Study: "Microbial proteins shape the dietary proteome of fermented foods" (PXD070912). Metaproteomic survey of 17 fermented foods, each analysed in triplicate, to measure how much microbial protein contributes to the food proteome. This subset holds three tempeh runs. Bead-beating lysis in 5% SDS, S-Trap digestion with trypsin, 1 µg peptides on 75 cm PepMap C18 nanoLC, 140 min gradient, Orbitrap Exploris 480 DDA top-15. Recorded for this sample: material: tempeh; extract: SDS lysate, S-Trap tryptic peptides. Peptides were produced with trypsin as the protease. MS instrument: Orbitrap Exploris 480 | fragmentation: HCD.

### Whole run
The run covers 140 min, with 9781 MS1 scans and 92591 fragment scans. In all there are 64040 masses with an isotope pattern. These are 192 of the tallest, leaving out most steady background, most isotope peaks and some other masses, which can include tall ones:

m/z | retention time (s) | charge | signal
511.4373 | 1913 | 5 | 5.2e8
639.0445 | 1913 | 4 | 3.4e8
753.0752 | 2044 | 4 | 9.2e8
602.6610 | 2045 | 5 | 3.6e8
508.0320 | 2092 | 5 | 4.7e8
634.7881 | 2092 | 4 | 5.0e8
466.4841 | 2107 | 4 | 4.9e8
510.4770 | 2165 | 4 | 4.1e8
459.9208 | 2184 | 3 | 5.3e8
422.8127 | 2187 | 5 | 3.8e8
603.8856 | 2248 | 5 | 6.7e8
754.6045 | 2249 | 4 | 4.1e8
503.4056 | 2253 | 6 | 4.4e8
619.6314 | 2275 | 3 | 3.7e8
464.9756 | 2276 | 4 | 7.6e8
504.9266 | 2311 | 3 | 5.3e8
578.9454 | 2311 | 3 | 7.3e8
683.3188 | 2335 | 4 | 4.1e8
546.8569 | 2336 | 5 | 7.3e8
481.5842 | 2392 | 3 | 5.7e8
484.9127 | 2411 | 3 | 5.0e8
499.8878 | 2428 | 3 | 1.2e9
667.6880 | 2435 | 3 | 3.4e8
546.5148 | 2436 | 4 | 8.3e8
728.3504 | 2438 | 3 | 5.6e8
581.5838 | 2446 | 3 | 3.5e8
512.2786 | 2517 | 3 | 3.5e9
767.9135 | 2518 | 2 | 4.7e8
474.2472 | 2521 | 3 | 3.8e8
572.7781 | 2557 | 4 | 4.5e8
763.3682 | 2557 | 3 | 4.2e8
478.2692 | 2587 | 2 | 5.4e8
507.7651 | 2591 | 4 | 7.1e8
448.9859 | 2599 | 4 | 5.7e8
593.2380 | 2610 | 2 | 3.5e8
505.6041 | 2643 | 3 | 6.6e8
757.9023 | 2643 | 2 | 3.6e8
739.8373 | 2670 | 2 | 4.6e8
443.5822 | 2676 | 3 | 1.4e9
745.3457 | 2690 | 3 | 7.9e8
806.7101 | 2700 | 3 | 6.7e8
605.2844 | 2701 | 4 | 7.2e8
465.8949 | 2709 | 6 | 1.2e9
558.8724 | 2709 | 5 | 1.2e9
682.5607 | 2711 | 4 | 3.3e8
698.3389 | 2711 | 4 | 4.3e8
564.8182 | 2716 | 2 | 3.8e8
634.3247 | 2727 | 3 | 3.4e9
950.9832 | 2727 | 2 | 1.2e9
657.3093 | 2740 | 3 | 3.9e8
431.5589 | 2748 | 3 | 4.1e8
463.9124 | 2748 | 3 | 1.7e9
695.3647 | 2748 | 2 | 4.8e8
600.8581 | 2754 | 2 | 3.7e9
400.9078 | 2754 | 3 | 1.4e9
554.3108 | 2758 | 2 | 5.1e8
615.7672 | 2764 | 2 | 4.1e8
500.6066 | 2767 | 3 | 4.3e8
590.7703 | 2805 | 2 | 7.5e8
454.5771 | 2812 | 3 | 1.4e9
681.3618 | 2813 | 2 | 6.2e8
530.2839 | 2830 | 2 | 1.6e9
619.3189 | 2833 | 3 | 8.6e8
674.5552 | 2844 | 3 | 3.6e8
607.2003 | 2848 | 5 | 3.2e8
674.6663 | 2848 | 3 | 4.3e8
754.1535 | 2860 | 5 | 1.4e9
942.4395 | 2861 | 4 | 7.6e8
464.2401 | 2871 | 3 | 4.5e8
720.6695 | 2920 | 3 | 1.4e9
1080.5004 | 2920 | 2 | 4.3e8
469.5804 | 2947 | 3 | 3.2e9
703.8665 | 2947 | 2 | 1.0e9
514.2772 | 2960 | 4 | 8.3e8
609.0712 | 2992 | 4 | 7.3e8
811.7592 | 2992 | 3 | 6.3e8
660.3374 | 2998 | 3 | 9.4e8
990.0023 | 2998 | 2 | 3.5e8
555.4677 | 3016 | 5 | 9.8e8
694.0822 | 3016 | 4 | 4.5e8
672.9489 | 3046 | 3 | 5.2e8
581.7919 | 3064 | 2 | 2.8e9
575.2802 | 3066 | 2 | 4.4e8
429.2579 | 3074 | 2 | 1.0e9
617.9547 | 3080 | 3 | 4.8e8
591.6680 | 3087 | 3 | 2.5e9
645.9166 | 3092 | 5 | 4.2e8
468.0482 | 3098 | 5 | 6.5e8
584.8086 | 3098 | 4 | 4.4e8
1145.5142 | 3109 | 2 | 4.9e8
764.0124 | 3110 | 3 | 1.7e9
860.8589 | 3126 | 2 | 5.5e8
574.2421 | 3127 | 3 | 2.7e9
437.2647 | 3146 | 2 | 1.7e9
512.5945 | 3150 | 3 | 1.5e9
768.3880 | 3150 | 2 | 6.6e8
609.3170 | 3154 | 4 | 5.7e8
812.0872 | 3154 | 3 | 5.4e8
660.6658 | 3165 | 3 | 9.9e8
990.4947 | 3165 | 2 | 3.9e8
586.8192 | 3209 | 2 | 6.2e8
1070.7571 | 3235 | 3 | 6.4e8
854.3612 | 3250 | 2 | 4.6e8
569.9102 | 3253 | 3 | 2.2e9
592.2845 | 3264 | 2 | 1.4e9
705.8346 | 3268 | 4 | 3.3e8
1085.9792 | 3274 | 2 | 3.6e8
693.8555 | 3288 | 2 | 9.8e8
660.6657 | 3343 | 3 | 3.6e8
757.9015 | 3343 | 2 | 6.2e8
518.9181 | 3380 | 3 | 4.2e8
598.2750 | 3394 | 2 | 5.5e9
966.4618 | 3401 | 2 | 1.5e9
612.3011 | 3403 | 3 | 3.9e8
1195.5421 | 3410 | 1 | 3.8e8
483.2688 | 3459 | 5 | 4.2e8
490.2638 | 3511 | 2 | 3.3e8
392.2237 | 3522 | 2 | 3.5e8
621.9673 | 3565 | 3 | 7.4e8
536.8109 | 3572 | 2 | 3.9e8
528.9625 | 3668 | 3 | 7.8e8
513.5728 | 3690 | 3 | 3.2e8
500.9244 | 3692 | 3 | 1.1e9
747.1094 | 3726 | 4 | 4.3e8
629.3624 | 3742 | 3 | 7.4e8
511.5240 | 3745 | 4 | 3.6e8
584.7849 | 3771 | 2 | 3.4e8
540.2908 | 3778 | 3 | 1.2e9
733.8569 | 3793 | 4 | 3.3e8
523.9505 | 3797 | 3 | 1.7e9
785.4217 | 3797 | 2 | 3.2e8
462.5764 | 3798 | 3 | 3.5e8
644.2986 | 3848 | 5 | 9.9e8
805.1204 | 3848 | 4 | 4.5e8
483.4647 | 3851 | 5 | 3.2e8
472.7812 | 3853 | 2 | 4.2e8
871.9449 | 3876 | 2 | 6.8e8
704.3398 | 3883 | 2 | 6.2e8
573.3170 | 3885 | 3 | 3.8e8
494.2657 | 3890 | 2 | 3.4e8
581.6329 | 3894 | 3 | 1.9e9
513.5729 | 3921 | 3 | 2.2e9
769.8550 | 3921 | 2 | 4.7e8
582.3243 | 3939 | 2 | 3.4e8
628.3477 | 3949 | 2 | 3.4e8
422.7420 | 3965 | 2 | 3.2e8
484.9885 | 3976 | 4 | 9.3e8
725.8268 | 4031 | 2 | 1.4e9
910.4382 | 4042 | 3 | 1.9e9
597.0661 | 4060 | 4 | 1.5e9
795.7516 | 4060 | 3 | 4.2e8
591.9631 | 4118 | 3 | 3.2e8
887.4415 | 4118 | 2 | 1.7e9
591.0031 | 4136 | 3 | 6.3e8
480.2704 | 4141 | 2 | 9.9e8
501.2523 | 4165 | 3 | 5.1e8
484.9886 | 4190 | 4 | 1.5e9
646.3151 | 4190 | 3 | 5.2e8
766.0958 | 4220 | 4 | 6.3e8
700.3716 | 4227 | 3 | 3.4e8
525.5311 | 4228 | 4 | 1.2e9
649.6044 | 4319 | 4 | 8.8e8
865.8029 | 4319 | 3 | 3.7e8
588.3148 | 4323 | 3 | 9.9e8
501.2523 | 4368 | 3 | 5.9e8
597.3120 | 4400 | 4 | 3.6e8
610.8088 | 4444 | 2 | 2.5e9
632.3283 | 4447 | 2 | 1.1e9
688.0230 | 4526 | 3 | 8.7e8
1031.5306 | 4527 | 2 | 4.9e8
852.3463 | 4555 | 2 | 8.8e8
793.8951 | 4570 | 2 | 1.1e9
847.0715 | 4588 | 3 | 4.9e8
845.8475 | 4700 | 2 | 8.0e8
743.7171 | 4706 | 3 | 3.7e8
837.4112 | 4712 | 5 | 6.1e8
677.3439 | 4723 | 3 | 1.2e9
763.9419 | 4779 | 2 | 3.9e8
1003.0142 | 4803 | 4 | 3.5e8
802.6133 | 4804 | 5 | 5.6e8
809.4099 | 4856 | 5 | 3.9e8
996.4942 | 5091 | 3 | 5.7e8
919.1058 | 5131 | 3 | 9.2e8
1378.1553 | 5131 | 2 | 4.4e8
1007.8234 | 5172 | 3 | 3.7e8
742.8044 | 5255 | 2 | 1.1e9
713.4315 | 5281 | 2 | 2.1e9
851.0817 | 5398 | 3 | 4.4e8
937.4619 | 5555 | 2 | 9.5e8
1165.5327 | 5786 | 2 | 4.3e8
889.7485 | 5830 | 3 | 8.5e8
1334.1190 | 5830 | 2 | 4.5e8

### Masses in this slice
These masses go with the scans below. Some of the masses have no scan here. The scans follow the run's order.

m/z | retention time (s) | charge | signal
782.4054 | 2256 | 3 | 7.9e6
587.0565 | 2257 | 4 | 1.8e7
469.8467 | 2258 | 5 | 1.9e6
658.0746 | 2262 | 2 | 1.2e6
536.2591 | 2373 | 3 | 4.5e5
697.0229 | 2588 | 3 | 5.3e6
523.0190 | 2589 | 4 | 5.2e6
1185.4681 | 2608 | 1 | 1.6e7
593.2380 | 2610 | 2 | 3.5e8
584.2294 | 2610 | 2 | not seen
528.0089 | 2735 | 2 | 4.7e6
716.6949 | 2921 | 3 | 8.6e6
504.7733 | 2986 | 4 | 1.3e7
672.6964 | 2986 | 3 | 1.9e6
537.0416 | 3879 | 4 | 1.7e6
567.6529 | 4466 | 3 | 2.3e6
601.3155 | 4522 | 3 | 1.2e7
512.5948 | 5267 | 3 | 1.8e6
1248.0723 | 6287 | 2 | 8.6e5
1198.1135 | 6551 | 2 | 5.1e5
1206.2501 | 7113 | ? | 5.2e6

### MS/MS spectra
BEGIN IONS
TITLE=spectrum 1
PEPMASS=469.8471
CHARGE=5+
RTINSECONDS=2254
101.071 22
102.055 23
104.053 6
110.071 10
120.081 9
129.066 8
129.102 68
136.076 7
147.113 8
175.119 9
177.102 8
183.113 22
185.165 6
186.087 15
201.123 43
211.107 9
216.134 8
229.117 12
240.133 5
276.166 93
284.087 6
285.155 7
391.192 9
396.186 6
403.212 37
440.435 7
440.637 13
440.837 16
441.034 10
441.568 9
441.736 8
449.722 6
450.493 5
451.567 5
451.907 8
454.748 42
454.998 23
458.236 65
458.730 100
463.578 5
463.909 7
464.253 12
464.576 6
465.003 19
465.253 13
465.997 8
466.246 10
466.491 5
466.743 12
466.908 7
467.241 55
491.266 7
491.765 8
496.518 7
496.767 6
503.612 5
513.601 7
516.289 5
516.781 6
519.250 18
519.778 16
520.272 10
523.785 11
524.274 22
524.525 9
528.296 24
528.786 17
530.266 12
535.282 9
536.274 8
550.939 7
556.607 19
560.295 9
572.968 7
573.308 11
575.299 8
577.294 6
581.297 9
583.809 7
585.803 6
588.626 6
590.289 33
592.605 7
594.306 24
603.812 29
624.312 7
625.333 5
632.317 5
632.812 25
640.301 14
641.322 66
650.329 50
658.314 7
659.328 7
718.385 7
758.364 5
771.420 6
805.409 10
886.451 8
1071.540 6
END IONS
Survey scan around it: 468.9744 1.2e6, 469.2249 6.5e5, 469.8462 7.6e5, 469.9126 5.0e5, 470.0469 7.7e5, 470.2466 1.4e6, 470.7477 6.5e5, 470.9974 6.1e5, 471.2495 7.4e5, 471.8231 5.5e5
Best match: EVGQKTKEVGQDIQSKAQDTR
Reliability: firm
Assigned peaks:
imm Q 101.071
a1 102.055
y1 175.119
internal GQ 186.087
a2 201.123
b2-H2O 211.107
internal SK 216.134
b2 229.117
y6+++ 240.133
y2 276.166
internal VGQ 285.155
y3 391.192
b4-H2O 396.186
y7++ 403.212
b8-H2O++ 441.736
y8-H2O++ 458.236
y8-NH3++ 458.730
p-H2O^5 466.246
y8++ 467.241
b9-H2O++ 491.266
b9-NH3++ 491.765
y4 519.250
b10-H2O++ 519.778
b10-NH3++ 520.272
y9++ 523.785
b5-H2O 524.274
b10++ 528.786
y10++ 581.297
b11-H2O++ 583.809
y5 590.289
b6-H2O 625.333
b12-H2O++ 641.322
b12++ 650.329
y6 718.385
y7 805.409

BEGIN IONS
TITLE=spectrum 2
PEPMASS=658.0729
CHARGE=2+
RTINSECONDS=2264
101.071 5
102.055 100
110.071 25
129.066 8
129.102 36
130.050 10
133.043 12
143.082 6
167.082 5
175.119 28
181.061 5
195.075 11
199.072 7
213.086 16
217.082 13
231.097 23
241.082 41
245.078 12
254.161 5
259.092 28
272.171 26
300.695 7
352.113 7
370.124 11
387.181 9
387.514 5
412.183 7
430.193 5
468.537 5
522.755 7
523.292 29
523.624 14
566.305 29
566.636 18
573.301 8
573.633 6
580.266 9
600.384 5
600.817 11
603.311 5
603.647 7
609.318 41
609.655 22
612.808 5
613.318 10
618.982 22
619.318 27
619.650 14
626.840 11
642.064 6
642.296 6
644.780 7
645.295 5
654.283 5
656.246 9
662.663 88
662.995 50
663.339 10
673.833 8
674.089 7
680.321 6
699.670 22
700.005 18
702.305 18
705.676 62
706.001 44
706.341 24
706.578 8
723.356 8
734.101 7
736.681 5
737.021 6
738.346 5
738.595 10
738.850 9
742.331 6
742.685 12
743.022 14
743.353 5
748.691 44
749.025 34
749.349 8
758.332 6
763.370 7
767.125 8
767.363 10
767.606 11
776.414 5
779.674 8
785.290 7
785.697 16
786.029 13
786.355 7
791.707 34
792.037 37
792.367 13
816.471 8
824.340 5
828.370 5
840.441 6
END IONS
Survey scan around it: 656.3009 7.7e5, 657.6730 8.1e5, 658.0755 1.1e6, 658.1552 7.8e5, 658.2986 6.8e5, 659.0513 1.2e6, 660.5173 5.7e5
Best match: not identified

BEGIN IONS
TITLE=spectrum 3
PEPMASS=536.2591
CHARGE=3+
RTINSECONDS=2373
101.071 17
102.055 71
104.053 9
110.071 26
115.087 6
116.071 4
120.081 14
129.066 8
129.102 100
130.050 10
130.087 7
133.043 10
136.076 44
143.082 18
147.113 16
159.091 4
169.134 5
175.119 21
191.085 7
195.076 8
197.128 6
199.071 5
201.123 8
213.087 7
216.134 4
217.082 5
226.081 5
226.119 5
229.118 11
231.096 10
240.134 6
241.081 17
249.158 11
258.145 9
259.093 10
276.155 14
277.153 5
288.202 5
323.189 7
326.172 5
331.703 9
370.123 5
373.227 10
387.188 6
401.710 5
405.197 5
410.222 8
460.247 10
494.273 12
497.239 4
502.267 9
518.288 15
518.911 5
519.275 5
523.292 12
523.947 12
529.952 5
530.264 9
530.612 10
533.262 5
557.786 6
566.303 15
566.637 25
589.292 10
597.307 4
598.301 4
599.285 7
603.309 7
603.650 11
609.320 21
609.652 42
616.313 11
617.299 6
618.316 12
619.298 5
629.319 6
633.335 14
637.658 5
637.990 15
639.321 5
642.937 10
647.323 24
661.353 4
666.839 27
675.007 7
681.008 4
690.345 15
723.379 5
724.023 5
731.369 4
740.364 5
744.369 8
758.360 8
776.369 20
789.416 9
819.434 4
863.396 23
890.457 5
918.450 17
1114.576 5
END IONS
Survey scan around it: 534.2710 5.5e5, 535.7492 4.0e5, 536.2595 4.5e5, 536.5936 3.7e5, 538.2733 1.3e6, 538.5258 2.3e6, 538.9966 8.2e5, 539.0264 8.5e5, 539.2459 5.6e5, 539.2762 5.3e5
Best match: KIMENQSEELEEK
Reliability: firm
Assigned peaks:
imm Q 101.071
imm E 102.055
imm M 104.053
y1-H2O 129.102
y1-NH3 130.087
y1 147.113
y2-H2O 258.145
y2 276.155
b3 373.227
y3-H2O 387.188
y3 405.197
b4 502.267
y4 518.288
b5-H2O 598.301
b5-NH3 599.285
b5 616.313
y5-H2O 629.319
y5 647.323
b6 744.369
y6-H2O 758.360
y6 776.369
y7 863.396

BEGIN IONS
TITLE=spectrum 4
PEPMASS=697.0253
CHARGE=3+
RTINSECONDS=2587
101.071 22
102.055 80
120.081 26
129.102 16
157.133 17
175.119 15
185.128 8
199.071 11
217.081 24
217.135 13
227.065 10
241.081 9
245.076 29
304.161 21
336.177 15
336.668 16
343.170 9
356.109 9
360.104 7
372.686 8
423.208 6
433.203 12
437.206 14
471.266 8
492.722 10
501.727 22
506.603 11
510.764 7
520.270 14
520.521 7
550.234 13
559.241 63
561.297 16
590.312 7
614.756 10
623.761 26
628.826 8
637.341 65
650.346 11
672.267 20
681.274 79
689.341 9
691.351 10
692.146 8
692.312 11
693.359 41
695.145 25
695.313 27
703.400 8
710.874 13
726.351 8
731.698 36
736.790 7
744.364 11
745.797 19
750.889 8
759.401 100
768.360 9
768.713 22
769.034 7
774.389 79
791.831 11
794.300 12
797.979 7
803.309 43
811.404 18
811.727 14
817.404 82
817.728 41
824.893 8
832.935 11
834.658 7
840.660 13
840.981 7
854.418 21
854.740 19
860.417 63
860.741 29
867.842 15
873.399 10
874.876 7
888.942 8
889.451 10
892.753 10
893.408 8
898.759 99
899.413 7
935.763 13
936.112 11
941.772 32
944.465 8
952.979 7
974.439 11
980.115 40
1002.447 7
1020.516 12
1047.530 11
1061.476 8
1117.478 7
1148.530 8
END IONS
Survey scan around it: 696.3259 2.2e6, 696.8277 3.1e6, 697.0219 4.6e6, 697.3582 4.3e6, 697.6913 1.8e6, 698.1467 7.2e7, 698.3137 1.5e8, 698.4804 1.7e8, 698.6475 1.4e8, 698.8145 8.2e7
Best match: ALQKIMDNQSEQLEGKEK
Reliability: good
Assigned peaks:
imm Q 101.071
imm E 102.055
y1-H2O 129.102
a2 157.133
b2 185.128
y5 590.312
p-NH3+++ 691.351
y6 703.400
y13++ 768.360
y14++ 824.893
y15++ 888.942
y15++ iso1 889.451
y16-NH3++ 944.465
y16++ 952.979
y9 1047.530

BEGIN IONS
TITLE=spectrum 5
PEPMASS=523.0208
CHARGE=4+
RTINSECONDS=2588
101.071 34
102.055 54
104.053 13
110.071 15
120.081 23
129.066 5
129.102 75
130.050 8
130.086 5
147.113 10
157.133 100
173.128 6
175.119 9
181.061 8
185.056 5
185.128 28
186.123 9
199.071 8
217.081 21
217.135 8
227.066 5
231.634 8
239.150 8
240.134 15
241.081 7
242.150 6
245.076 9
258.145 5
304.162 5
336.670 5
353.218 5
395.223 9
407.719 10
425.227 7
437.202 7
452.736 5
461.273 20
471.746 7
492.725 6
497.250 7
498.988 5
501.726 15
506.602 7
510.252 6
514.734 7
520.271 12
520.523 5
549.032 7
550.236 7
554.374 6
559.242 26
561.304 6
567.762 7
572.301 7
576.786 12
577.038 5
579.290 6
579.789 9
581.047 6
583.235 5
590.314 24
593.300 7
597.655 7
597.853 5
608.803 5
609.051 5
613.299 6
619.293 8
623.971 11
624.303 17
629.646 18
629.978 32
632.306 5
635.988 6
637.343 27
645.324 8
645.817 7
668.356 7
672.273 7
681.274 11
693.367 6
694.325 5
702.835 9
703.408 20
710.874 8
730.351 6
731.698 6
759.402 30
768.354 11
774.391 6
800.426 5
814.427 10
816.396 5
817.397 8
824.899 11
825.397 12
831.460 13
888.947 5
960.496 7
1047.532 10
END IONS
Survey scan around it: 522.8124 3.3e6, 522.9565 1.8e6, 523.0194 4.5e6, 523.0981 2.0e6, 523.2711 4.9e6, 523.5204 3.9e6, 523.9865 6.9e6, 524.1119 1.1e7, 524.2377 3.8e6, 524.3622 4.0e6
Same neutral mass as scan 4, in a different charge state and at about the same time. The peaks in common include scan 4's b2, y5, y6, y9, y13++, y14++ and y15++.
Best match: ALQKIMDNQSEQLEGKEK
Reliability: firm
Assigned peaks:
imm Q 101.071
imm E 102.055
imm M 104.053
y1-H2O 129.102
y1-NH3 130.086
y1 147.113
a2 157.133
b2 185.128
y2-H2O 258.145
y7-NH3++ 407.719
y4 461.273
y8-H2O++ 471.746
b5 554.374
y5-H2O 572.301
y10-H2O++ 579.290
y10-NH3++ 579.789
y5 590.314
y11++ 645.324
y12-NH3++ 694.325
y12++ 702.835
y6 703.408
y13++ 768.354
b7 800.426
y7-NH3 814.427
y14-NH3++ 816.396
y14++ 824.899
y14++ iso1 825.397
y7 831.460
y15++ 888.947
y8 960.496
y9 1047.532

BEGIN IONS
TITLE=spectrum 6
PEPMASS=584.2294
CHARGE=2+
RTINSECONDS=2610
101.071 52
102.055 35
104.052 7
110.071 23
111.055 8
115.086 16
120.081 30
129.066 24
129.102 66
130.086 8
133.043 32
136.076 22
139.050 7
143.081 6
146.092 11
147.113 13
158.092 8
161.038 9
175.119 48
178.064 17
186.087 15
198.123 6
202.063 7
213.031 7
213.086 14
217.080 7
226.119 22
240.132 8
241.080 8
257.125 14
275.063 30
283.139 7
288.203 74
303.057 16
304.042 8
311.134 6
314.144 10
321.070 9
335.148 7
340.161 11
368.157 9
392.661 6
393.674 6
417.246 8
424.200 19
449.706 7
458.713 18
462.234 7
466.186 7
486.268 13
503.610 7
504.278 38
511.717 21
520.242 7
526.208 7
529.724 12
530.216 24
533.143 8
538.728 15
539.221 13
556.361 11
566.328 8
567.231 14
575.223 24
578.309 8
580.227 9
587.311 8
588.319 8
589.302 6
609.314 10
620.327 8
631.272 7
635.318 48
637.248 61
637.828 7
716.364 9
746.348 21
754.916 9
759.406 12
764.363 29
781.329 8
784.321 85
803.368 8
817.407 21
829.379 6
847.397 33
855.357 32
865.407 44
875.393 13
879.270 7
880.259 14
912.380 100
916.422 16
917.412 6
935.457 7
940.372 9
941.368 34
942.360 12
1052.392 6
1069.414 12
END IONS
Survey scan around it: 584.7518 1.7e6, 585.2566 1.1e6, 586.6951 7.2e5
Best match: C(cam)C(cam)T(-h2o)EMSELR
Reliability: fair
Close rivals: C(cam)C(cam)TE(-h2o)MSELR (speculative)
Localization is not certain.
Assigned peaks for the first candidate:
imm E 102.055
imm M 104.052
a1 133.043
y1-NH3 158.092
y1 175.119
y2 288.203
b2-H2O 303.057
b2 321.070
y3 417.246
y7++ 424.200
y4-H2O 486.268
y4 504.278
b4 533.143
p-H2O++ 575.223
y5 635.318
y6-H2O 746.348
y6 764.363
y7-H2O 829.379
y7 847.397
b7 880.259

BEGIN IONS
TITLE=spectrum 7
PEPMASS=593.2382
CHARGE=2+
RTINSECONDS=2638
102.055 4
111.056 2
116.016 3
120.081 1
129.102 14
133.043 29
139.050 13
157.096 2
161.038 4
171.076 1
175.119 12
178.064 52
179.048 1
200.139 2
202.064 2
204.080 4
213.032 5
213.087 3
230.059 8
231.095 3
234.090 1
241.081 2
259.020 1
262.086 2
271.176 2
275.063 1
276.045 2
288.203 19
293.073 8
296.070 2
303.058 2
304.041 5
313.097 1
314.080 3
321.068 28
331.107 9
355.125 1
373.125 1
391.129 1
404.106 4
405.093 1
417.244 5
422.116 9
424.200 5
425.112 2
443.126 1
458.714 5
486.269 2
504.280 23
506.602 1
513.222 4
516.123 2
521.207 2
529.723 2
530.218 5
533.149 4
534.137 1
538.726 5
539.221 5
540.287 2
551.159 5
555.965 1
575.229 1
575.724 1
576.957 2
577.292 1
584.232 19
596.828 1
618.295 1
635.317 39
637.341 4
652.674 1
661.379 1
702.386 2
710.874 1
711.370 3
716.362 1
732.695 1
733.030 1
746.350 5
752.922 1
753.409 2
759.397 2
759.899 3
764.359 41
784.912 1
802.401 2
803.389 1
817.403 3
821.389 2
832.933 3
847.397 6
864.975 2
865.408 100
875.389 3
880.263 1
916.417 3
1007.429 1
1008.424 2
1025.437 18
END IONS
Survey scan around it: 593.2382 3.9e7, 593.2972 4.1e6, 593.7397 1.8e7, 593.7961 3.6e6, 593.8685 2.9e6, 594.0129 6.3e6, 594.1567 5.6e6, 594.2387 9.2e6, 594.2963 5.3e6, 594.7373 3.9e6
Best match: C(cam)C(cam)TEMSELR
Reliability: firm
Assigned peaks:
imm E 102.055
a1 133.043
y1 175.119
internal TE-H2O 213.087
internal TE 231.095
internal C(cam)T-CO 234.090
internal C(cam)T 262.086
y2-NH3 271.176
y2 288.203
a2 293.073
b2-H2O 303.058
b2 321.068
internal C(cam)TE 391.129
b3-H2O 404.106
y3 417.244
b3 422.116
y7-H2O++ 424.200
y4-H2O 486.269
y4 504.280
y8++ 513.222
b4-H2O 533.149
b4 551.159
p-H2O++ 584.232
y5-NH3 618.295
y5 635.317
y6-H2O 746.350
y6 764.359
y7-H2O 847.397
y7 865.408
b7-H2O 880.263
y8-H2O 1007.429
y8-H2O iso1 1008.424
y8 1025.437

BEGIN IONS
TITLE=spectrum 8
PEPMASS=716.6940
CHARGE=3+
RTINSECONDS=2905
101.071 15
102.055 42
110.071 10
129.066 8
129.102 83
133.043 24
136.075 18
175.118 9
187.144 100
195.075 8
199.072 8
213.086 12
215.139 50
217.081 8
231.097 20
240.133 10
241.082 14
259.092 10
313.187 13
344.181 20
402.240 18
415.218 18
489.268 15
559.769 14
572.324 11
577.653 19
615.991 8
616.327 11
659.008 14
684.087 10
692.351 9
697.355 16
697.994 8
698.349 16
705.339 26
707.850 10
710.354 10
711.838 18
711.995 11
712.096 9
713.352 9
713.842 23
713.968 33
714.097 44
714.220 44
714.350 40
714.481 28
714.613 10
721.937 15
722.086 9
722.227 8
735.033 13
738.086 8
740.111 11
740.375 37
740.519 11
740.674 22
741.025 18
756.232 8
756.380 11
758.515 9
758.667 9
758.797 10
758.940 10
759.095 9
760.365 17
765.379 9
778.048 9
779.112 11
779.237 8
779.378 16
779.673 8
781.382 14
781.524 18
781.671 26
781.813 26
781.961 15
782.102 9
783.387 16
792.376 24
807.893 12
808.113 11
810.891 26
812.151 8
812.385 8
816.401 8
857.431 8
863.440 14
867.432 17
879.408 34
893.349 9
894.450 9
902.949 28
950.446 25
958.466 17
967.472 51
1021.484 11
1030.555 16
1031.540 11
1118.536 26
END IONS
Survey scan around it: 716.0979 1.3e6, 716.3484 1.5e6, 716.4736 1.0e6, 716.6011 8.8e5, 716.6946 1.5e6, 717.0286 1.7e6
Best match: TLEALTGKDTPAASSSESPSKA
Reliability: firm
Assigned peaks:
imm E 102.055
a2 187.144
b2 215.139
internal PAA 240.133
internal PSK 313.187
b3 344.181
y4 402.240
b4 415.218
y5 489.268
y12++ 559.769
y7 705.339
y16++ 760.365
y8 792.376
y17++ 810.891
y18++ 867.432
y9 879.408
y19-NH3++ 894.450
y19++ 902.949
y10 950.446
y20-H2O++ 958.466
y20++ 967.472
y11 1021.484
b10 1030.555
y12 1118.536

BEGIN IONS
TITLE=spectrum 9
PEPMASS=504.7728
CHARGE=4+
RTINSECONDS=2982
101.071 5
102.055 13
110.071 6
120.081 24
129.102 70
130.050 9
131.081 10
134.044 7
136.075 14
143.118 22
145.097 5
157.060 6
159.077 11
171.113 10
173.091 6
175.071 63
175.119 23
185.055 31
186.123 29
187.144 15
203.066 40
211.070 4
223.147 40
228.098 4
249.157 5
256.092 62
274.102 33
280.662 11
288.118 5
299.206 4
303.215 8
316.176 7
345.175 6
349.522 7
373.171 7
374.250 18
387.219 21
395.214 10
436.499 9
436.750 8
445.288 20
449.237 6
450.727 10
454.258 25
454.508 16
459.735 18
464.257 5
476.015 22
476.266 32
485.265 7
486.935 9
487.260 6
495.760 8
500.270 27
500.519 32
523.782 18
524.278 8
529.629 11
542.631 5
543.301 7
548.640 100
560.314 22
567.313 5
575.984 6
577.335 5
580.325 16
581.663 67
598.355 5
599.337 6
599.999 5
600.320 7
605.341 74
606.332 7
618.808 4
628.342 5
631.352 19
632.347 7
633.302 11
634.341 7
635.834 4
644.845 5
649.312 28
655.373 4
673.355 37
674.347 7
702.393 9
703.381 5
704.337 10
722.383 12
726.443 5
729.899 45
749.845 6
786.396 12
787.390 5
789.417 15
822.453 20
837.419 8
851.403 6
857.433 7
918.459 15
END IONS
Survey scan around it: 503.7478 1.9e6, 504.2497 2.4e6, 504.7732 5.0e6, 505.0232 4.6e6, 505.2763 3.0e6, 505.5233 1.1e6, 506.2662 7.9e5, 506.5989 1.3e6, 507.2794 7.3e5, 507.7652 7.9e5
Best match: DSAVGKLGELKESAADAAKR
Reliability: firm
Assigned peaks:
imm E 102.055
internal SA-CO 131.081
internal AV-CO 143.118
internal SA 159.077
internal AV 171.113
a2 175.071
y1 175.119
b2-H2O 185.055
internal GK 186.123
b2 203.066
y4++ 223.147
b3-H2O 256.092
b3 274.102
y5++ 280.662
internal ESA 288.118
internal GKL 299.206
y2 303.215
y6++ 316.176
a4 345.175
y10+++ 349.522
b4 373.171
y3 374.250
y11+++ 387.219
y8++ 395.214
y17++++ 436.499
y17++++ iso1 436.750
y4 445.288
y13+++ 449.237
y9-H2O++ 450.727
y18++++ 454.258
y18++++ iso1 454.508
y9++ 459.735
y19++++ 476.015
y19++++ iso1 476.266
y14+++ 486.935
p-H2O++++ 500.270
p-NH3++++ 500.519
y10++ 523.782
y15+++ 529.629
y16+++ 548.640
y5 560.314
y11++ 580.325
y17+++ 581.663
y18+++ 605.341
y6 631.352
y12-H2O++ 635.834
y12++ 644.845
y13++ 673.355
y7 702.393
y14++ 729.899
b16++ 786.396
y8 789.417
y16++ 822.453
b9 857.433
y9 918.459

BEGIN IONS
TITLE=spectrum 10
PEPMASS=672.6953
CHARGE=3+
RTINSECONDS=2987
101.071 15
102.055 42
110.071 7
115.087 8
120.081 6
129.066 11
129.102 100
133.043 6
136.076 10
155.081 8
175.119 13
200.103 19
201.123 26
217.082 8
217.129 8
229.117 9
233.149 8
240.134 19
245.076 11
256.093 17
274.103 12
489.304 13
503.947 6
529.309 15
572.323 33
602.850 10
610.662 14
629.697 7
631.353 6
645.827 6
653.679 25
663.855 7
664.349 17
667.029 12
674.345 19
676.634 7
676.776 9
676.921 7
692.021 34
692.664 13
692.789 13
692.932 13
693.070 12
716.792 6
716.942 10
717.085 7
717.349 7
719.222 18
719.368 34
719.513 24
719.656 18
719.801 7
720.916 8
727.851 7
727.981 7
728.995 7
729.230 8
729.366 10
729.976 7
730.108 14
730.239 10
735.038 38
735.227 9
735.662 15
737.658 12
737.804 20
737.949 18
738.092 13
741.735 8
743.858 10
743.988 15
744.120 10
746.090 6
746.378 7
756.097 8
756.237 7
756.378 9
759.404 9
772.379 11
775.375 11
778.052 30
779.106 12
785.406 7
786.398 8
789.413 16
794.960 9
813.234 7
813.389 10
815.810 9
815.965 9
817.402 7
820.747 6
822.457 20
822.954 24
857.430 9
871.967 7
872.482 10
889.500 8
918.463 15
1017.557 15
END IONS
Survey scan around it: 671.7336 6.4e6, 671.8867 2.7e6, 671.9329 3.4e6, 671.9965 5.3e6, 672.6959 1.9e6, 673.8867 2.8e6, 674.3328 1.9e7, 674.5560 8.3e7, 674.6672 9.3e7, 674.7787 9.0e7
Same neutral mass as scan 9, in a different charge state and at about the same time. Shared peaks include that scan's b3, b9, b16++, y1, y6, y8, y9 and y16++.
Best match: DSAVGKLGELKESAADAAKR
Reliability: good
Assigned peaks:
imm E 102.055
y1 175.119
b3-H2O 256.093
b3 274.103
y6 631.353
y13-H2O++ 664.349
b16++ 786.398
y8 789.413
y16++ 822.457
y16++ iso1 822.954
b9 857.430
y9 918.463

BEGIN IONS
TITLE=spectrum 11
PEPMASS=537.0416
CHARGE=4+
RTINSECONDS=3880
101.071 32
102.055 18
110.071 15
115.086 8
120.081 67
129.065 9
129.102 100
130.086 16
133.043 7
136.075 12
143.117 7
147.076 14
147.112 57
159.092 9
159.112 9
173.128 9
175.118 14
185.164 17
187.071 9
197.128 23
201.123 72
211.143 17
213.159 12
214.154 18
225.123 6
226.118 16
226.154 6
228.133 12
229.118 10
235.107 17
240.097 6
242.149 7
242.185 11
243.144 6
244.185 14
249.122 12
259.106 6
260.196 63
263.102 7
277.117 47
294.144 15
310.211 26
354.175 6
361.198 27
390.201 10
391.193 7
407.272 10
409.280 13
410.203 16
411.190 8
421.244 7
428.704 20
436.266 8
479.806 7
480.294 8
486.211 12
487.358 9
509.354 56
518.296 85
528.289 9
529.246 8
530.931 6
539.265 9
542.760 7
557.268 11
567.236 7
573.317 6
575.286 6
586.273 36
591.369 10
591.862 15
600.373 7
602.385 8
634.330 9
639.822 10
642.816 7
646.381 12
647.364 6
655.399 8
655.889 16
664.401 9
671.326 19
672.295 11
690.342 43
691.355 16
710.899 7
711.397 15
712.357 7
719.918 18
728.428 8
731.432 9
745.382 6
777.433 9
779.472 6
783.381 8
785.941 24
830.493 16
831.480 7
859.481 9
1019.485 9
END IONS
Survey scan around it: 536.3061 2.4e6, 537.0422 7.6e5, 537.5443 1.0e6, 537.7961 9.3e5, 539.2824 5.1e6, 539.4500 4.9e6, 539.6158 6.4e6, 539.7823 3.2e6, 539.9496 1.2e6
Best match: QLADFDQQQIKVEDVKLK
Reliability: firm
Assigned peaks:
a1 101.071
imm E 102.055
imm F 120.081
y1-H2O 129.102
y1-NH3 130.086
y1 147.112
a2 214.154
b2-NH3 225.123
b2 242.149
y2-H2O 242.185
y4++ 244.185
y2 260.196
b4-H2O 410.203
b4-NH3 411.190
y8++ 479.806
y4 487.358
b5-H2O 557.268
y14+++ 573.317
b5 575.286
y10-H2O++ 591.369
y10-NH3++ 591.862
y10++ 600.373
y5 602.385
y11-H2O++ 655.399
y11-NH3++ 655.889
y11++ 664.401
b6-H2O 672.295
y12-NH3++ 719.918
y12++ 728.428
y6 731.432
y13-NH3++ 777.433
y13++ 785.941
y7 830.493
y14++ 859.481

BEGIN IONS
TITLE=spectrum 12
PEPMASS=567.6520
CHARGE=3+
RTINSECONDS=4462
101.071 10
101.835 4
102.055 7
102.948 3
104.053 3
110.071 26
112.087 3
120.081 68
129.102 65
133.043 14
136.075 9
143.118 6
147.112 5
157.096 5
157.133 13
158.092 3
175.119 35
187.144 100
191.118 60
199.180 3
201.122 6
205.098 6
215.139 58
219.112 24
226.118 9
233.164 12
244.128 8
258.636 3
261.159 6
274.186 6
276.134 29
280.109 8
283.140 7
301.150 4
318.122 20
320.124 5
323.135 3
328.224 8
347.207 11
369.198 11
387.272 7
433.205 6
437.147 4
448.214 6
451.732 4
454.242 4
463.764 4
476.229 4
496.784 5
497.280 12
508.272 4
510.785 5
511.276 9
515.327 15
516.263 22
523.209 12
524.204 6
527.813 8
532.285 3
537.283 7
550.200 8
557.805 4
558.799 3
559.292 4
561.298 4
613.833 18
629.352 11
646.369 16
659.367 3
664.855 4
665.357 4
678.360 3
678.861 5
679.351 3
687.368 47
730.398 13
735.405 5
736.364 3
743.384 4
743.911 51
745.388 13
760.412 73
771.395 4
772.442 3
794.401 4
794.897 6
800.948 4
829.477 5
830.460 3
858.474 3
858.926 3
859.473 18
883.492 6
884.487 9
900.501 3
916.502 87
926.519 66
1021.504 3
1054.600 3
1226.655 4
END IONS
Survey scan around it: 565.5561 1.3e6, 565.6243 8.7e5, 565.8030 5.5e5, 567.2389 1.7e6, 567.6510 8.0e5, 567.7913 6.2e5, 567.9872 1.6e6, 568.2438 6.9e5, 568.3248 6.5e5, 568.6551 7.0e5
Best match: TLLFGDKPVTIFGHR
Reliability: firm
Assigned peaks:
imm H 110.071
imm R-NH3 112.087
imm F 120.081
y1-NH3 158.092
y1 175.119
a2 187.144
internal VT 201.122
internal FG 205.098
b2 215.139
internal LF-CO 233.164
internal DK 244.128
y4++ 258.636
internal LF 261.159
internal GDK 301.150
internal FGD 320.124
b3 328.224
y3 369.198
internal LFGD 433.205
y8++ 463.764
y4 516.263
y9++ 527.813
y11++ 613.833
y5 629.352
y12-H2O++ 678.360
y12-NH3++ 678.861
y12++ 687.368
y6 730.398
y13-NH3++ 735.405
y13++ 743.911
y7 829.477
y8 926.519
y9 1054.600
y11 1226.655

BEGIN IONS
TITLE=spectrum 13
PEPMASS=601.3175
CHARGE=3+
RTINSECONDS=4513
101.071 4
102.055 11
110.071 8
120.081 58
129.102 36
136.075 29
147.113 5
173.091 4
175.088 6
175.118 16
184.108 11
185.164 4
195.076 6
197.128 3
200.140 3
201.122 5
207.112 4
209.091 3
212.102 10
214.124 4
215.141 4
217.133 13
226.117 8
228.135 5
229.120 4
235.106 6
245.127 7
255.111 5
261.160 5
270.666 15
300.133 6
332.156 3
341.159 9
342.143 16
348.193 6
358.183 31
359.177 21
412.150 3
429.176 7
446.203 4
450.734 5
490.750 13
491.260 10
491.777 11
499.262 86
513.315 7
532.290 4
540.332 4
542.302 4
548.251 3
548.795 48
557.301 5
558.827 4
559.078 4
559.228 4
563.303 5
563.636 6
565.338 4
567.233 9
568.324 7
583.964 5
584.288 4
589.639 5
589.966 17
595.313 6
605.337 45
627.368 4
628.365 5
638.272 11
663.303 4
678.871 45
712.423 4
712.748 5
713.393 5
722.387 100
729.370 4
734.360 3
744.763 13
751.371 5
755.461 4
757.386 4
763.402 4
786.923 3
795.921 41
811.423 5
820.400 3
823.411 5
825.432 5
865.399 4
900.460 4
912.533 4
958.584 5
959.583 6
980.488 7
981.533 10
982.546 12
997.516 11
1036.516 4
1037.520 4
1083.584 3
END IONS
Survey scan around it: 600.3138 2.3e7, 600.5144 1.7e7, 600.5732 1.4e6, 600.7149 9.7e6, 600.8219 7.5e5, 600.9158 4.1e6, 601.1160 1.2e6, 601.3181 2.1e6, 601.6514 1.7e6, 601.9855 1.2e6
Best match: NPFSFLVPPQESQRR
Reliability: firm
Assigned peaks:
imm Q 101.071
imm E 102.055
imm F 120.081
y1 175.118
a2 184.108
b2-NH3 195.076
internal VP 197.128
internal FS-CO 207.112
b2 212.102
internal PF-CO 217.133
internal PQ 226.117
internal FS 235.106
internal PF 245.127
internal FL 261.160
b3-H2O 341.159
b3-NH3 342.143
internal SFL 348.193
b4-NH3 429.176
b4 446.203
y7++ 450.734
y8-NH3++ 490.750
y8++ 499.262
y9++ 548.795
y14+++ 563.303
y14+++ iso1 563.636
p-H2O+++ 595.313
y10++ 605.337
y11++ 678.871
y12++ 722.387
y13-H2O++ 786.923
y13++ 795.921
y7 900.460
y8-NH3 980.488
y8 997.516

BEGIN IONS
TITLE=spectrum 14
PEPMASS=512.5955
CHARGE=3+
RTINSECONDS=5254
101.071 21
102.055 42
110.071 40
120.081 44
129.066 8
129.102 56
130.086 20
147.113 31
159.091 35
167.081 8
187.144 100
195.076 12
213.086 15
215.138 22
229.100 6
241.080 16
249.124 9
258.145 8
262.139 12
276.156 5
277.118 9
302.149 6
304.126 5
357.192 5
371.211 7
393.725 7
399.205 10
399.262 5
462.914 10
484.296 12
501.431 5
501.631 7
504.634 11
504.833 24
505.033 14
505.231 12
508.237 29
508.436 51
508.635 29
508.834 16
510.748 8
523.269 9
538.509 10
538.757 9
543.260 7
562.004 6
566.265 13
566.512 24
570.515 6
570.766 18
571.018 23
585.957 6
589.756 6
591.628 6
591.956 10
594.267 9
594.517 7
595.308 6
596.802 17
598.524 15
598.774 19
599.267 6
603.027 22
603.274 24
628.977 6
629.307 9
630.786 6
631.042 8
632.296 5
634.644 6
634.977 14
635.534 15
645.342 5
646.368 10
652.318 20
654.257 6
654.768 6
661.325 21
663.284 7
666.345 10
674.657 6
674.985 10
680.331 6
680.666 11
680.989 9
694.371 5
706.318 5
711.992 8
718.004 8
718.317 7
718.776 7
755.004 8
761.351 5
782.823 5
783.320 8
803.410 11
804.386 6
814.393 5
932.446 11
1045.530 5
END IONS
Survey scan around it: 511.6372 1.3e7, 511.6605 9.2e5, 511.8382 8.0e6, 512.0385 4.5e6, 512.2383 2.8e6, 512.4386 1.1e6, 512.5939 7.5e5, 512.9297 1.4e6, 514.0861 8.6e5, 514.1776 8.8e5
Best match: TLEFLEHAFSVDK
Reliability: firm
Assigned peaks:
imm E 102.055
imm H 110.071
imm F 120.081
y1-H2O 129.102
y1-NH3 130.086
y1 147.113
a2 187.144
b2 215.138
y2 262.139
y9++ 523.269
y5 595.308
y10++ 596.802
y11-H2O++ 652.318
y11++ 661.325
y6 666.345
y7 803.410
y8 932.446
y9 1045.530

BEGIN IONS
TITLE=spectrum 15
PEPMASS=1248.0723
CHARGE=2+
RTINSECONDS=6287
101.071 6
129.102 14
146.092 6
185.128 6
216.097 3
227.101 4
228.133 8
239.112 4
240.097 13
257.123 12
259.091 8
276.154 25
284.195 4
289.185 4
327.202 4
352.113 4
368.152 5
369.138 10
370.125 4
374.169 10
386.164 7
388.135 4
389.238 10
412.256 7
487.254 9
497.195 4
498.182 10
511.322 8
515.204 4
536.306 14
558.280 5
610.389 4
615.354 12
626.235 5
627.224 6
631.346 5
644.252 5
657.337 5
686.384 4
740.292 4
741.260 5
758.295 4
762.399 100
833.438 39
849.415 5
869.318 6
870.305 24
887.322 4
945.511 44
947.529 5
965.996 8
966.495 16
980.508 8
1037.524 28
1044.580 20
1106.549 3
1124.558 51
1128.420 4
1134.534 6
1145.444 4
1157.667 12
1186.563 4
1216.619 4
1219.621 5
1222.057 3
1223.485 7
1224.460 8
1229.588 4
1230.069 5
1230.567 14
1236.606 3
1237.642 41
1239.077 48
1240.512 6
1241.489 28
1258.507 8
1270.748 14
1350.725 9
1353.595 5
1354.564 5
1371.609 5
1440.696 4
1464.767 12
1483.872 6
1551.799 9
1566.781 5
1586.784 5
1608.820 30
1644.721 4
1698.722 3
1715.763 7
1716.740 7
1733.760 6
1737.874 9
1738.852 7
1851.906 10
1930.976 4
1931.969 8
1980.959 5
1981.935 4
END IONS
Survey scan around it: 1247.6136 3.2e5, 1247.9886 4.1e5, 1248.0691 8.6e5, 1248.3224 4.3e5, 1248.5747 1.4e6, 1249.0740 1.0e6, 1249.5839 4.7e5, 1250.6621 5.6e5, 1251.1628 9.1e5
Best match: QQEEENEGSNILSGFAPEFLKE
Reliability: good
Assigned peaks:
a1 101.071
internal PE 227.101
internal NI 228.133
b2-H2O 239.112
b2-NH3 240.097
b2 257.123
internal EE 259.091
y2 276.154
b3-H2O 368.152
b3-NH3 369.138
internal EEE-H2O 370.125
internal PEF 374.169
b3 386.164
internal EEE 388.135
y3 389.238
internal PEFL 487.254
b4-H2O 497.195
b4-NH3 498.182
b4 515.204
y4 536.306
b5-H2O 626.235
b5-NH3 627.224
b5 644.252
b6-H2O 740.292
b6-NH3 741.260
b6 758.295
y6 762.399
y7 833.438
b7-H2O 869.318
b7-NH3 870.305
b7 887.322
y8 980.508
y9 1037.524
y10-H2O 1106.549
y10 1124.558
b10 1145.444
y11-H2O 1219.621
y11 1237.642
p-H2O++ 1239.077
b11-H2O 1240.512
b11-NH3 1241.489
b11 1258.507
y12 1350.725
b12-H2O 1353.595
b12-NH3 1354.564
b12 1371.609
y13 1464.767
y14 1551.799
y15 1608.820
b15-H2O 1644.721
b16-H2O 1715.763
b16-NH3 1716.740
b16 1733.760
y16 1737.874
y17 1851.906
y18 1980.959

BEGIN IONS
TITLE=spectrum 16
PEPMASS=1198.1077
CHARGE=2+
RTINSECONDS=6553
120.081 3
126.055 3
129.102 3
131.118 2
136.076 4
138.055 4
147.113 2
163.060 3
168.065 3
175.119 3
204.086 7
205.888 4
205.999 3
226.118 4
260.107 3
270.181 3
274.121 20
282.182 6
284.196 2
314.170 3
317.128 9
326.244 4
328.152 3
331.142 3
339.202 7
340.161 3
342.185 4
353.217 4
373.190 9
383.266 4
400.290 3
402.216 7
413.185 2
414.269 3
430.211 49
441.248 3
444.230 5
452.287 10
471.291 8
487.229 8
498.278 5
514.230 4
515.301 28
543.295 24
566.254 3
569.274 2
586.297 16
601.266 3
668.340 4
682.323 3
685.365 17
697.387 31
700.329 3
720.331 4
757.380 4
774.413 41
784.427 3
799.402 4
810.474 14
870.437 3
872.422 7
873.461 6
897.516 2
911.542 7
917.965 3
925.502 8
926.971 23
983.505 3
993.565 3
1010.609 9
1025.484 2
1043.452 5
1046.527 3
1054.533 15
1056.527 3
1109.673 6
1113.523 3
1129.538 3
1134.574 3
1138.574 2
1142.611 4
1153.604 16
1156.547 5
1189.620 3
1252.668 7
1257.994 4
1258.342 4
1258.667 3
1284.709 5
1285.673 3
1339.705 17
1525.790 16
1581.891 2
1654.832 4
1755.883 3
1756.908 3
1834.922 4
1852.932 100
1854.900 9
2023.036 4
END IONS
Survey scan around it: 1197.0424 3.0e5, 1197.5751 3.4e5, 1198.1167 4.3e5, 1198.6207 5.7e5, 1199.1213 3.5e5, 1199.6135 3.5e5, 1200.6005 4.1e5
Best match: LC(cam)VGIPTEWSVVEDLPEGPAVK
Reliability: firm
Assigned peaks:
y1-H2O 129.102
y1 147.113
internal GPA 226.118
internal C(cam)V 260.107
internal VGI 270.181
b2 274.121
internal C(cam)VG 317.128
internal PTE 328.152
b3 373.190
a4 402.216
y4 414.269
b4 430.211
y5 471.291
internal PTEW 514.230
a5 515.301
b5 543.295
y7 697.387
internal PTEWSV 700.329
y8 810.474
b8 870.437
y17-H2O++ 917.965
y9 925.502
y17++ 926.971
y18++ 983.505
y10 1054.533
b9 1056.527
y11 1153.604
y12 1252.668
y13 1339.705
y14 1525.790
y15 1654.832
y16 1755.883
y17-H2O 1834.922
y17 1852.932
y19 2023.036

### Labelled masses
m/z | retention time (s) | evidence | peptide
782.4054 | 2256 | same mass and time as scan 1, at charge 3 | EVGQKTKEVGQDIQSKAQDTR
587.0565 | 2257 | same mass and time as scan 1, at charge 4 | EVGQKTKEVGQDIQSKAQDTR
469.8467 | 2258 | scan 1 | EVGQKTKEVGQDIQSKAQDTR
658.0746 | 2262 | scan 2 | unknown
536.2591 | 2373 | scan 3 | KIMENQSEELEEK
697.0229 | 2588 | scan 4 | ALQKIMDNQSEQLEGKEK
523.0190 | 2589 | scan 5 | ALQKIMDNQSEQLEGKEK
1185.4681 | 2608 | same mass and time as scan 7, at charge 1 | C(cam)C(cam)TEMSELR
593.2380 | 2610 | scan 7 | C(cam)C(cam)TEMSELR
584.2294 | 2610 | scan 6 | C(cam)C(cam)T(-h2o)EMSELR (site uncertain)
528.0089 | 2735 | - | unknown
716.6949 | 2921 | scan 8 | TLEALTGKDTPAASSSESPSKA
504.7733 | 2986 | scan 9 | DSAVGKLGELKESAADAAKR
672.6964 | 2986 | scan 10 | DSAVGKLGELKESAADAAKR
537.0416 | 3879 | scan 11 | QLADFDQQQIKVEDVKLK
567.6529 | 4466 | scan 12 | TLLFGDKPVTIFGHR
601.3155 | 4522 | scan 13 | NPFSFLVPPQESQRR
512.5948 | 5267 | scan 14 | TLEFLEHAFSVDK
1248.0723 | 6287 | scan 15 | QQEEENEGSNILSGFAPEFLKE
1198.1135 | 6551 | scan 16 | LC(cam)VGIPTEWSVVEDLPEGPAVK
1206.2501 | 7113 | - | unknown